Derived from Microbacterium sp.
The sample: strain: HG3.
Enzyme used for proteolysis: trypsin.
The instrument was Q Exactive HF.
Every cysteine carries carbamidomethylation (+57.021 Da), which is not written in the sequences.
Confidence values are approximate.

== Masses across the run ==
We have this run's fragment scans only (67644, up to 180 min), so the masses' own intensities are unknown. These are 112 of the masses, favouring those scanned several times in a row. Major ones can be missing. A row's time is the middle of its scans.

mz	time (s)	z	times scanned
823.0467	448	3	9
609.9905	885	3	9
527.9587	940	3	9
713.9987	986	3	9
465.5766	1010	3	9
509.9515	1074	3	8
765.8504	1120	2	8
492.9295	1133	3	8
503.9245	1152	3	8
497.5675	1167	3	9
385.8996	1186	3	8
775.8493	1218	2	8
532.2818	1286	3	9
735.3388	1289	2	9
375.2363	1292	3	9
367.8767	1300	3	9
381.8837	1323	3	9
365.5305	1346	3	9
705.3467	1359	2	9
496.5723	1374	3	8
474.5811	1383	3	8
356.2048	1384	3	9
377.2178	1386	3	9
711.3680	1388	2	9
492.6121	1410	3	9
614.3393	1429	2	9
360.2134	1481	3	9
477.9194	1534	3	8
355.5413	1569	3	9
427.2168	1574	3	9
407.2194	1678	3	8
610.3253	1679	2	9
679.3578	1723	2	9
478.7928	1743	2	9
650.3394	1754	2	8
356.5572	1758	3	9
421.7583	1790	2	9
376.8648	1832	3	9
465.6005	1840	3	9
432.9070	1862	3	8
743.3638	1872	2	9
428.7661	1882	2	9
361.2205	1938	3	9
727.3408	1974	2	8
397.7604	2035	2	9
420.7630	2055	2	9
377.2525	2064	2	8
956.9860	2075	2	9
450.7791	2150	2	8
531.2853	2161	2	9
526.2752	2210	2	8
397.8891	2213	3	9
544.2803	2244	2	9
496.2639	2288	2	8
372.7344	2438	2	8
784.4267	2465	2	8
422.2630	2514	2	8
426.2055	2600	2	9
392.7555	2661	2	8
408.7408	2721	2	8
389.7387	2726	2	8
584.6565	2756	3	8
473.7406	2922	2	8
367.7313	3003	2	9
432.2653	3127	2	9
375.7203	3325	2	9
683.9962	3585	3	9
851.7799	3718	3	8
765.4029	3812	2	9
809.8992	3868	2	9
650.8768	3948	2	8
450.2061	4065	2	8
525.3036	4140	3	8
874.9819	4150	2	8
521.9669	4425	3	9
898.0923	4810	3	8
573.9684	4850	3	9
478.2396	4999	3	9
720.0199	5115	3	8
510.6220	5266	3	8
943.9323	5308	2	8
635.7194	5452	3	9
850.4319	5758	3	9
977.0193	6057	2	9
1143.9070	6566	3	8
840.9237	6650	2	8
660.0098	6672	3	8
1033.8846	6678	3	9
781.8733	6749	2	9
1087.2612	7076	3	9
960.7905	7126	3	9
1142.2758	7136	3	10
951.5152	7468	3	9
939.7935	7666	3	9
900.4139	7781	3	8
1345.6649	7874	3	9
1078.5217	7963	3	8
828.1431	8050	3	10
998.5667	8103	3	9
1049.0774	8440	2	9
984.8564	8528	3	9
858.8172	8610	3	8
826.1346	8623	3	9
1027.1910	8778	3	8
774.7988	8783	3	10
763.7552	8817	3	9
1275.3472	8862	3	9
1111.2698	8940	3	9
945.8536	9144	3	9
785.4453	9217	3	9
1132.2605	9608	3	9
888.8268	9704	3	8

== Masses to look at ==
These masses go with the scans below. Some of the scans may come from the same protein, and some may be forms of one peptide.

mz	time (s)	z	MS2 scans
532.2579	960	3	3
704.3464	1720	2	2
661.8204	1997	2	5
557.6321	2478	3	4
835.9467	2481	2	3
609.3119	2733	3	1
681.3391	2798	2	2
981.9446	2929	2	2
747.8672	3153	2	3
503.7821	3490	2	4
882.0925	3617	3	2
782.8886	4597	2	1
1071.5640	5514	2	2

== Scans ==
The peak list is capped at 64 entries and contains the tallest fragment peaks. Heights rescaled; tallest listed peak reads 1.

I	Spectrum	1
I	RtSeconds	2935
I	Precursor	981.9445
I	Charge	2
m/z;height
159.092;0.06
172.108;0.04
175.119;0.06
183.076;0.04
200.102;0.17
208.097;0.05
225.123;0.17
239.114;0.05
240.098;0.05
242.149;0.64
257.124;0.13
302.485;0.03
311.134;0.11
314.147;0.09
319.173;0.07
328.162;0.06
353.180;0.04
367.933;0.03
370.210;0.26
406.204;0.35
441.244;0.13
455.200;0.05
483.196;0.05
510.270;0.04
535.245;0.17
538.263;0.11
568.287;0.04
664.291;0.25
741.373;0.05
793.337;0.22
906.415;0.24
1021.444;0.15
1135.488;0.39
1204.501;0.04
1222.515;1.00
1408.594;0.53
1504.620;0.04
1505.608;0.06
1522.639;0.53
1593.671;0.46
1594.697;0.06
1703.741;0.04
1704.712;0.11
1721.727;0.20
Best hit: IQQANWSNDLEEESGSR [confident]
Explained peaks: 159.09: imm. W | 172.11: int(QA-CO) | 175.12: y1 | 200.10: int(QA) | 225.12: b2-NH3 | 242.15: b2 | 257.12: int(QQ) | 314.15: int(QAN) | 319.17: y3 | 328.16: int(QQA) | 353.18: b3-NH3 | 370.21: b3 | 406.20: y4 | 441.24: b4 | 535.25: y5 | 538.26: b5-NH3 | 664.29: y6 | 741.37: b6 | 793.34: y7 | 906.42: y8 | 1021.44: y9 | 1135.49: y10 | 1204.50: y11-H2O | 1222.52: y11 | 1408.59: y12 | 1504.62: y13-H2O | 1505.61: y13-NH3 | 1522.64: y13 | 1593.67: y14 | 1703.74: y15-H2O | 1704.71: y15-NH3 | 1721.73: y15

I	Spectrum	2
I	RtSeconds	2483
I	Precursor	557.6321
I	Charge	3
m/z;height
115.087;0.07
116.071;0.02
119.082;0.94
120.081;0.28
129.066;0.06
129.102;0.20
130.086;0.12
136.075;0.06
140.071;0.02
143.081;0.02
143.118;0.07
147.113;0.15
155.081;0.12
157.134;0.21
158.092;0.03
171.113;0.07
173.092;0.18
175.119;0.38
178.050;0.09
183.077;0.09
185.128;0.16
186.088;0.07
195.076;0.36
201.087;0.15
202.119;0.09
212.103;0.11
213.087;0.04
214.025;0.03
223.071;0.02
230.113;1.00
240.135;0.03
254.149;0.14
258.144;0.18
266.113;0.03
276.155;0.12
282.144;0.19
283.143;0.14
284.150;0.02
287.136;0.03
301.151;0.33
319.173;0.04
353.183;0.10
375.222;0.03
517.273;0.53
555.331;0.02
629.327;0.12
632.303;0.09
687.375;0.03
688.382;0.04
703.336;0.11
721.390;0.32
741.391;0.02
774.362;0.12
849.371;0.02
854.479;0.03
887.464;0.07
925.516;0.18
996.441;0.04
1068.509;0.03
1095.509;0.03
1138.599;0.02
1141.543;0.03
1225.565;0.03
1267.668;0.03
Best hit: TQAIVDRLAADGGVER [confident]
Explained peaks: 115.09: int(AA-CO) | 143.08: int(AA) | 157.13: int(AI-CO) | 158.09: y1-NH3 | 175.12: y1 | 185.13: int(AI) | 202.12: y3²⁺ | 212.10: b2-H2O | 213.09: b2-NH3 | 230.11: b2 | 283.14: b3-H2O | 287.14: y2-NH3 | 301.15: b3 | 517.27: y5 | 629.33: y12²⁺ | 632.30: y6 | 703.34: y7 | 721.39: y14²⁺ | 887.46: y9

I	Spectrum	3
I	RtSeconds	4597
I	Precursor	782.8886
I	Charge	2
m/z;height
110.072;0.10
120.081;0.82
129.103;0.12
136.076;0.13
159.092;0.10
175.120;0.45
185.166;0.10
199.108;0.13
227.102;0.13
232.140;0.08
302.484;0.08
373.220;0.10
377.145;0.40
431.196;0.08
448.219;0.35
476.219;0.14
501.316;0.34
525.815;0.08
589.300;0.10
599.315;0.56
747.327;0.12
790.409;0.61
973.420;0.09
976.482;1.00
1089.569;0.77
Best hit: FGGDVLWSSDAGVVR [probable]
Explained peaks: 120.08: imm. F | 159.09: imm. W | 175.12: y1 | 377.15: b4 | 448.22: a5 | 476.22: b5 | 501.32: y5 | 589.30: b6 | 599.32: y6-NH3 | 790.41: y8 | 976.48: y9 | 1089.57: y10

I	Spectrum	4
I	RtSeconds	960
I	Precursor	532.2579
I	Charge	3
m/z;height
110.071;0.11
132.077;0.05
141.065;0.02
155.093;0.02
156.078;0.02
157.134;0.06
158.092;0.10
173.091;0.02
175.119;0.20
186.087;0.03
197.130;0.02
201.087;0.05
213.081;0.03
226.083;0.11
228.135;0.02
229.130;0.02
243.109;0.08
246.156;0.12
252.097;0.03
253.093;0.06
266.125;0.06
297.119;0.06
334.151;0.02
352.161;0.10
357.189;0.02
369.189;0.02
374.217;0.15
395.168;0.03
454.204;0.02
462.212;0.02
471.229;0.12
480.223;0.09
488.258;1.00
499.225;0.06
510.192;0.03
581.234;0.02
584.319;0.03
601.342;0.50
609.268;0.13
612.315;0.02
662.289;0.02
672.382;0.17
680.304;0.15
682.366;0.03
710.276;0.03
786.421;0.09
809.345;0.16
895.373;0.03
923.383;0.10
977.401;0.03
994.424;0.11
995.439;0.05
Best hit: VDHQEAENALNQAR [confident]
Explained peaks: 110.07: imm. H | 158.09: y1-NH3 | 173.09: int(EA-CO) | 175.12: y1 | 186.09: int(NA) | 201.09: int(EA) | 228.14: int(LN) | 229.13: y2-NH3 | 243.11: int(NQ) | 246.16: y2 | 253.09: int(DH) | 266.13: int(HQ) | 334.15: b3-H2O | 352.16: b3 | 357.19: y3-NH3 | 374.22: y3 | 395.17: int(HQE) | 462.21: b4-H2O | 471.23: y4-NH3 | 480.22: b4 | 488.26: y4 | 510.19: int(DHQE) | 584.32: y5-NH3 | 601.34: y5 | 609.27: b5 | 662.29: b6-H2O | 672.38: y6 | 680.30: b6 | 786.42: y7 | 809.35: b7 | 923.38: b8 | 977.40: b9-NH3 | 994.42: b9

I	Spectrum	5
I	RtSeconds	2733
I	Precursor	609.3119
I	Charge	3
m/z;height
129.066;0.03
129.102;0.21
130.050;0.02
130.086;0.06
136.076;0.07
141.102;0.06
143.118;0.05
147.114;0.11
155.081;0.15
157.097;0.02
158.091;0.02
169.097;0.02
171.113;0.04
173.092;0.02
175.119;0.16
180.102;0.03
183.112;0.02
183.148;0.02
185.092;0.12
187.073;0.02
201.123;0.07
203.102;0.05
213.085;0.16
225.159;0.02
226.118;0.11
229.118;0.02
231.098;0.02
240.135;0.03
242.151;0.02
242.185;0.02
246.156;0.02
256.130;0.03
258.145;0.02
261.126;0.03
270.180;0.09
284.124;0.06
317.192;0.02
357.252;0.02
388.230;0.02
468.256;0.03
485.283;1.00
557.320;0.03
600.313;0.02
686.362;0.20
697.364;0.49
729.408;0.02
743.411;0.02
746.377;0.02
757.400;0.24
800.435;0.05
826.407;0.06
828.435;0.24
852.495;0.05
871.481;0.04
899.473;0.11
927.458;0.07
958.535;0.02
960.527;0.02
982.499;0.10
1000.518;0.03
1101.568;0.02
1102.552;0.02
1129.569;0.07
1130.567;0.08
Best hit: RWTIEAAATEPDPAAAR [confident]
Explained peaks: 141.10: int(PA-CO) | 155.08: int(AT-H2O) | 158.09: y1-NH3 | 169.10: int(PA) | 173.09: int(AT) | 175.12: y1 | 185.09: int(PD-CO) | 203.10: int(TE-CO) | 213.09: int(PD) | 231.10: int(TE) | 240.14: int(PAA) | 246.16: y2 | 284.12: int(DPA) | 317.19: y3 | 388.23: y4 | 468.26: y5-NH3 | 485.28: y5 | 557.32: b4 | 600.31: y6 | 686.36: b5 | 697.36: y7 | 729.41: a6 | 757.40: b6 | 826.41: y8 | 828.44: b7 | 871.48: a8 | 899.47: b8 | 927.46: y9 | 1000.52: b9 | 1101.57: a10 | 1129.57: b10 | 1130.57: b10 M+1

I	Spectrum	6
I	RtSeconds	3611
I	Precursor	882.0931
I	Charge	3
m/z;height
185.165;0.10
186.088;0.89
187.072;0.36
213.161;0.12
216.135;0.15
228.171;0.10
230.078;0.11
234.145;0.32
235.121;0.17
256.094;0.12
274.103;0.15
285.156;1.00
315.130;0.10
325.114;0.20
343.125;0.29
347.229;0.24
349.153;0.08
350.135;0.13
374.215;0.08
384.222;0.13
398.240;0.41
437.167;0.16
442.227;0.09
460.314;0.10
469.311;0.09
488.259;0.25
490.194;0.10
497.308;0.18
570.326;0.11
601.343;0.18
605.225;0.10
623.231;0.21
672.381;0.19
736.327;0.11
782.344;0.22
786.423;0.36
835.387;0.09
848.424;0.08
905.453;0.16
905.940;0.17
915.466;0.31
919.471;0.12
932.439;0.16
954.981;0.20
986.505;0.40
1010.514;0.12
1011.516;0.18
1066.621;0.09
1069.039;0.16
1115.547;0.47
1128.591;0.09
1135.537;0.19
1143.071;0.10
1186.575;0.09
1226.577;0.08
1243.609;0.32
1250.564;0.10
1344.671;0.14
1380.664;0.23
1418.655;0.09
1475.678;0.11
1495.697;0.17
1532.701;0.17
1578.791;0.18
Relative to scan 4, the neutral mass is about 1049.51 Da heavier. Recurring here: that scan's y3, y4, y5, y6 and y7.
Best hit: ADSSFDIVSKVDHQEAENALNQAR [confident]
Explained peaks: 185.17: int(IV-CO) | 187.07: b2 | 213.16: int(IV) | 216.14: int(SK) | 228.17: int(KV) | 256.09: b3-H2O | 274.10: b3 | 315.13: int(AEN) | 343.13: b4-H2O | 350.14: int(SFD) | 374.22: y3 | 437.17: int(DSSF) | 488.26: y4 | 490.19: b5-H2O | 601.34: y5 | 605.23: b6-H2O | 623.23: b6 | 672.38: y6 | 786.42: y7 | 835.39: b8 | 905.45: y16²⁺ | 915.47: y8 | 954.98: y17²⁺ | 986.51: y9 | 1011.52: y18²⁺ | 1069.04: y19²⁺ | 1115.55: y10 | 1226.58: y11-NH3 | 1243.61: y11 | 1380.66: y12 | 1495.70: y13
Probable co-eluting peptide: GQVIVKPGSVTPHTDFEGTAYILSK, charge 3, m/z 882.14; its peaks: 186.09: b2 | 234.15: y2 | 285.16: b3 | 347.23: y3 | 398.24: b4 | 460.31: y4 | 497.31: b5 | 1066.62: b11 | 1128.59: y10 | 1344.67: y12 | 1578.79: y14

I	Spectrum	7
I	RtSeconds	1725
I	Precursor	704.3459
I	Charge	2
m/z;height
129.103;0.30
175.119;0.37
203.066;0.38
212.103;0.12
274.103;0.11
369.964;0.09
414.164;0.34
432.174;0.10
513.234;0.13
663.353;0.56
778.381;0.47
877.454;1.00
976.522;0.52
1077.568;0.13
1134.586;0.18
Best hit: SDAGTVVDWSSKR [confident]
Explained peaks: 175.12: y1 | 203.07: b2 | 274.10: b3 | 414.16: b5-H2O | 432.17: b5 | 513.23: b6-H2O | 663.35: y5 | 778.38: y6 | 877.45: y7 | 976.52: y8 | 1077.57: y9 | 1134.59: y10

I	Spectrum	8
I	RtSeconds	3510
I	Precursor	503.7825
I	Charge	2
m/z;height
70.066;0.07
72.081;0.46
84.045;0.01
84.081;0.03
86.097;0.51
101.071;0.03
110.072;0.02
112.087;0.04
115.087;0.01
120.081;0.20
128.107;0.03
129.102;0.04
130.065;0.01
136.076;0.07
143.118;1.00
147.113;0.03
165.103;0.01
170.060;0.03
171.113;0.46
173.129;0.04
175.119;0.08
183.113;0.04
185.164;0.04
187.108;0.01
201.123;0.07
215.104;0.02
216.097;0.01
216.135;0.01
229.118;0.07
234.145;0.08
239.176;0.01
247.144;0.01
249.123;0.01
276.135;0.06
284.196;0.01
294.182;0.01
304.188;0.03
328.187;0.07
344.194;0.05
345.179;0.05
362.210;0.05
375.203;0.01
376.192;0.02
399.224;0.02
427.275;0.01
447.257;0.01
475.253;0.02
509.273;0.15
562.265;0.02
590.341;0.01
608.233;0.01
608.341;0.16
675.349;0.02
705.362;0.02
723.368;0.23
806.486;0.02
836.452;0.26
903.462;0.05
Best hit: AVLDVFQSK [confident]
Explained peaks: 72.08: imm. V | 84.05: imm. Q-NH3 | 84.08: imm. K-NH3 | 86.10: imm. L/I | 101.07: imm. Q | 120.08: imm. F | 129.10: y1-H2O | 143.12: a2 | 147.11: y1 | 171.11: b2 | 187.11: int(DV-CO) | 201.12: int(LD-CO) | 215.10: int(DV) | 216.10: int(QS) | 216.14: y2-H2O | 229.12: int(LD) | 234.15: y2 | 247.14: int(VF) | 276.14: int(FQ) | 284.20: b3 | 328.19: int(VLD) | 344.19: y3-H2O | 345.18: y3-NH3 | 375.20: int(VFQ) | 399.22: b4 | 475.25: int(LDVF) | 509.27: y4 | 608.34: y5 | 705.36: y6-H2O | 723.37: y6 | 836.45: y7

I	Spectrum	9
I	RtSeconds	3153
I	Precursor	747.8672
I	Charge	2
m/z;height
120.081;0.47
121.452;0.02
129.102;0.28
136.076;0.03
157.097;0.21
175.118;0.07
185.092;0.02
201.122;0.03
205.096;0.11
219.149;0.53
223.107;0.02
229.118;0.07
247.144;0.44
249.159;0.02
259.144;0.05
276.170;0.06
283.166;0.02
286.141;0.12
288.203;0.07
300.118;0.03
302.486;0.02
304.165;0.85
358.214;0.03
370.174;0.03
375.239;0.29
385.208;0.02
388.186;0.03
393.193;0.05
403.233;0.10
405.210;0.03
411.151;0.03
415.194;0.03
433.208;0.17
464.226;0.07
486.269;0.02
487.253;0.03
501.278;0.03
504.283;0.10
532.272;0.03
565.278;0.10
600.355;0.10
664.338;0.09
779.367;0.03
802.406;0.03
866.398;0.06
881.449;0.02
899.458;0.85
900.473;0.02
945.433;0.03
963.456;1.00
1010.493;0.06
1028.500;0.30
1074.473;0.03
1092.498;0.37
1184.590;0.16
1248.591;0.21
Best hit: VFGVEPSDVTAAM[+15.9949]R [confident]
Explained peaks: 120.08: imm. F | 129.10: int(GV-CO) | 157.10: int(GV) | 175.12: y1 | 185.09: int(PS) | 201.12: int(VT) | 205.10: int(FG) | 219.15: a2 | 229.12: int(VE) | 247.14: b2 | 276.17: a3 | 286.14: int(GVE) | 300.12: int(PSD) | 304.17: b3 | 375.24: a4 | 393.19: y3 | 403.23: b4 | 433.21: int(FGVE) | 464.23: y4 | 501.28: y5-CH4SO | 504.28: a5 | 532.27: b5 | 565.28: y5 | 664.34: y6 | 779.37: y7 | 802.41: y8-CH4SO | 866.40: y8 | 899.46: y9-CH4SO | 945.43: y9-H2O | 963.46: y9 | 1028.50: y10-CH4SO | 1074.47: y10-H2O | 1092.50: y10 | 1184.59: y12-CH4SO | 1248.59: y12

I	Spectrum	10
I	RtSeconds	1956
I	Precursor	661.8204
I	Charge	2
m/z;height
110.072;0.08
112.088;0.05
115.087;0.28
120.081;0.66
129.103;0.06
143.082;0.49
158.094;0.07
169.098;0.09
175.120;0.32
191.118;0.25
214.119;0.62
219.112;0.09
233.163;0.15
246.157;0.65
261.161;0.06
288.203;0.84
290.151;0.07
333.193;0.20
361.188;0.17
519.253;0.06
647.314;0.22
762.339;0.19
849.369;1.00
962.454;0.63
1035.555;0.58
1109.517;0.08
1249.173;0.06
Best hit: AAAFLSDQASDAR [confident]
Explained peaks: 112.09: imm. R-NH3 | 115.09: a2 | 120.08: imm. F | 143.08: b2 | 158.09: y1-NH3 | 175.12: y1 | 191.12: int(AF-CO) | 214.12: b3 | 219.11: int(AF) | 233.16: int(FL-CO) | 246.16: y2 | 261.16: int(FL) | 290.15: int(AAF) | 333.19: a4 | 361.19: b4 | 519.25: y5 | 647.31: y6 | 762.34: y7 | 849.37: y8 | 962.45: b10 | 1109.52: y10

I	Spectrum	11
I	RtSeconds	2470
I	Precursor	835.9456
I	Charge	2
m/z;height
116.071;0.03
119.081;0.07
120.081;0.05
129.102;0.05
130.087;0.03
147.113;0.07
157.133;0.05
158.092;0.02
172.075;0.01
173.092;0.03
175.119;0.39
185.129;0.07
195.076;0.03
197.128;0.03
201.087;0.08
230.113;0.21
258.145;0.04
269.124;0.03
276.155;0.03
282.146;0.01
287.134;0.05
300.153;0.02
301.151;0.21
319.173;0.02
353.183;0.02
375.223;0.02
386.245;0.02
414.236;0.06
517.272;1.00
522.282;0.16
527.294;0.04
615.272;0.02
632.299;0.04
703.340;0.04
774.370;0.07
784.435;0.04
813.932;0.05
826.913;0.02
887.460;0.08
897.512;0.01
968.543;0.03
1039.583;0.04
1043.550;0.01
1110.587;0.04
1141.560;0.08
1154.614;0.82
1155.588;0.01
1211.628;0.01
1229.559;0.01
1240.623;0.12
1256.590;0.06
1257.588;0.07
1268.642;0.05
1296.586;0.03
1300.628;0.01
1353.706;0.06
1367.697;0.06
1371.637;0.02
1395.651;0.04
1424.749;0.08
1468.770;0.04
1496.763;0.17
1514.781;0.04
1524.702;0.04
Same neutral mass as scan 2, in a different charge state and at about the same time. The peaks in common include that scan's b2, b3, y1, y5, y6, y7 and y9.
Best hit: TQAIVDRLAADGGVER [confident]
Explained peaks: 157.13: int(AI-CO) | 158.09: y1-NH3 | 175.12: y1 | 185.13: int(AI) | 230.11: b2 | 287.13: y2-NH3 | 301.15: b3 | 414.24: b4 | 517.27: y5 | 522.28: y10²⁺ | 615.27: y6-NH3 | 632.30: y6 | 703.34: y7 | 774.37: y8 | 784.44: b7 | 887.46: y9 | 897.51: b8 | 968.54: b9 | 1039.58: b10 | 1043.55: y10 | 1141.56: y11-NH3 | 1154.61: b11 | 1211.63: b12 | 1240.62: y12-NH3 | 1268.64: b13 | 1353.71: y13-NH3 | 1424.75: y14-NH3 | 1468.77: a15 | 1496.76: b15

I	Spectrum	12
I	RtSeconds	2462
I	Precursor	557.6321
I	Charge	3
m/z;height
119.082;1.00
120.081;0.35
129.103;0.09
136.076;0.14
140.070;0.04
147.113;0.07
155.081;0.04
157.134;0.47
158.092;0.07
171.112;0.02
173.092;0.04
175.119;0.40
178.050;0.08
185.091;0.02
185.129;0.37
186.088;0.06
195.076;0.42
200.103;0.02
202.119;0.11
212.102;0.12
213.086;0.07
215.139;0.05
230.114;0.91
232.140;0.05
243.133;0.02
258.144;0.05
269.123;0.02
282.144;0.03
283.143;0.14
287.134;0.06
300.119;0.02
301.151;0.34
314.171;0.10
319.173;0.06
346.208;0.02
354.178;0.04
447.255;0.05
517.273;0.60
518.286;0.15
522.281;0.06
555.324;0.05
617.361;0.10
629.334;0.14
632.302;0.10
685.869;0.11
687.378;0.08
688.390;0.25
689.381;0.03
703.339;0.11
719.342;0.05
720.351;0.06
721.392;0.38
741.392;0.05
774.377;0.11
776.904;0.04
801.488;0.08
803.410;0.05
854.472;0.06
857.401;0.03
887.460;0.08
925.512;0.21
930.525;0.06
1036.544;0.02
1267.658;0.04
The same precursor as scan 2 and at about the same time. Shared peaks include scan 2's y1, y3²⁺, y5, y6, y7, y9, y12²⁺ and y14²⁺.
Best hit: TQAIVDRLAADGGVER [confident]
Explained peaks: 157.13: int(AI-CO) | 158.09: y1-NH3 | 175.12: y1 | 185.13: int(AI) | 200.10: int(QA) | 202.12: y3²⁺ | 212.10: b2-H2O | 213.09: b2-NH3 | 230.11: b2 | 283.14: b3-H2O | 287.13: y2-NH3 | 301.15: b3 | 517.27: y5 | 522.28: y10²⁺ | 629.33: y12²⁺ | 632.30: y6 | 685.87: y13²⁺ | 703.34: y7 | 721.39: y14²⁺ | 774.38: y8 | 776.90: y15-NH3²⁺ | 887.46: y9

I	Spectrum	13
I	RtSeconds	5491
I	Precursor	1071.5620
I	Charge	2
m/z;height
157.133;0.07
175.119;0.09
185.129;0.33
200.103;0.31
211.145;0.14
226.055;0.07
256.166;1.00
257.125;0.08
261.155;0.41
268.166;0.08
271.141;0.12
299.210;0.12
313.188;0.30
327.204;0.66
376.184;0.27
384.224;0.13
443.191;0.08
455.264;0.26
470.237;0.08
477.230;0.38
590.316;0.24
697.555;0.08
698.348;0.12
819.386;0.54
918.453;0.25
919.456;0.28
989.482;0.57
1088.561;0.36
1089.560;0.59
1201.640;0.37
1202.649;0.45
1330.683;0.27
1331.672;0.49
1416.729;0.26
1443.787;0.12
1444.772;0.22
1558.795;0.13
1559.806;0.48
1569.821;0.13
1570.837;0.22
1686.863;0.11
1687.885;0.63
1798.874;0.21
Best hit: no confident match
A peptide near this m/z would explain some peaks: AALAQGADLEIVAVNDLTDNK, charge 2, m/z 1071.06; its peaks: 256.17: b3 | 261.16: y2 | 327.20: b4 | 376.18: y3 | 455.26: b5 | 477.23: y4 | 590.32: y5 | 698.35: b8 | 819.39: y7 | 918.45: y8 | 1088.56: y10 | 1201.64: y11 | 1330.68: y12 | 1558.80: y14 | 1686.86: y16

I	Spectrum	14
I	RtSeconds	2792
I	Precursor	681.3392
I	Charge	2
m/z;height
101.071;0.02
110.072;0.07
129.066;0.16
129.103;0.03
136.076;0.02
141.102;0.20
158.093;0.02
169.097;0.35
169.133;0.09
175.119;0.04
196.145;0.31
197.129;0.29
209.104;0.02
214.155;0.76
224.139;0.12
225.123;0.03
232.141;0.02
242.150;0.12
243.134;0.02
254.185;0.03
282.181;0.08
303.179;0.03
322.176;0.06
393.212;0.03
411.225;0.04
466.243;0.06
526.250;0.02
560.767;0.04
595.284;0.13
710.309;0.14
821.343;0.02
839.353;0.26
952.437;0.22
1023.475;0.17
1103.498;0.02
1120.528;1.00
Best hit: QIPAIEDEYAGR [confident]
Explained peaks: 101.07: a1 | 129.07: int(AG) | 136.08: imm. Y | 141.10: int(PA-CO) | 158.09: y1-NH3 | 169.10: int(PA) | 175.12: y1 | 214.16: a2 | 224.14: b2-H2O | 225.12: b2-NH3 | 232.14: y2 | 242.15: b2 | 243.13: int(IE) | 282.18: int(IPA) | 303.18: y3 | 322.18: b3-NH3 | 393.21: b4-NH3 | 411.23: int(PAIE) | 466.24: y4 | 526.25: int(PAIED) | 560.77: y10²⁺ | 595.28: y5 | 710.31: y6 | 821.34: y7-H2O | 839.35: y7 | 952.44: y8 | 1023.48: y9 | 1103.50: y10-NH3 | 1120.53: y10

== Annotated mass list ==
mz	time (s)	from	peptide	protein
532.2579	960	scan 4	VDHQEAENALNQAR	YajQ family cyclic di-GMP-binding protein (A0ACD4B4C5)
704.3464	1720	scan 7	SDAGTVVDWSSKR	-
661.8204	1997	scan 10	AAAFLSDQASDAR	-
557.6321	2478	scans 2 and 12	TQAIVDRLAADGGVER	-
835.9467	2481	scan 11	TQAIVDRLAADGGVER	-
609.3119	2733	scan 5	RWTIEAAATEPDPAAAR	-
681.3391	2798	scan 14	QIPAIEDEYAGR	-
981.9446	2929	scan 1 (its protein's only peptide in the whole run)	IQQANWSNDLEEESGSR	DIP1984 family protein (A0AAD3ZYC1) (rests on one peptide)
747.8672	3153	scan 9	VFGVEPSDVTAAM[+15.9949]R	-
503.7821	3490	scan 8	AVLDVFQSK	YajQ family cyclic di-GMP-binding protein (A0ACD4B4C5)
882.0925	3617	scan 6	ADSSFDIVSKVDHQEAENALNQAR	YajQ family cyclic di-GMP-binding protein (A0ACD4B4C5)
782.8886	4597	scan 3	FGGDVLWSSDAGVVR	-
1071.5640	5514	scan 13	unlabelled	-

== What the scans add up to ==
- Scans 4, 6 and 8: 3 peptides of YajQ family cyclic di-GMP-binding protein (NMQ05_14680, A0ACD4B4C5, Microbacterium maritypicum). These scans cover residues 2-25 and 60-68 of its 162 residues.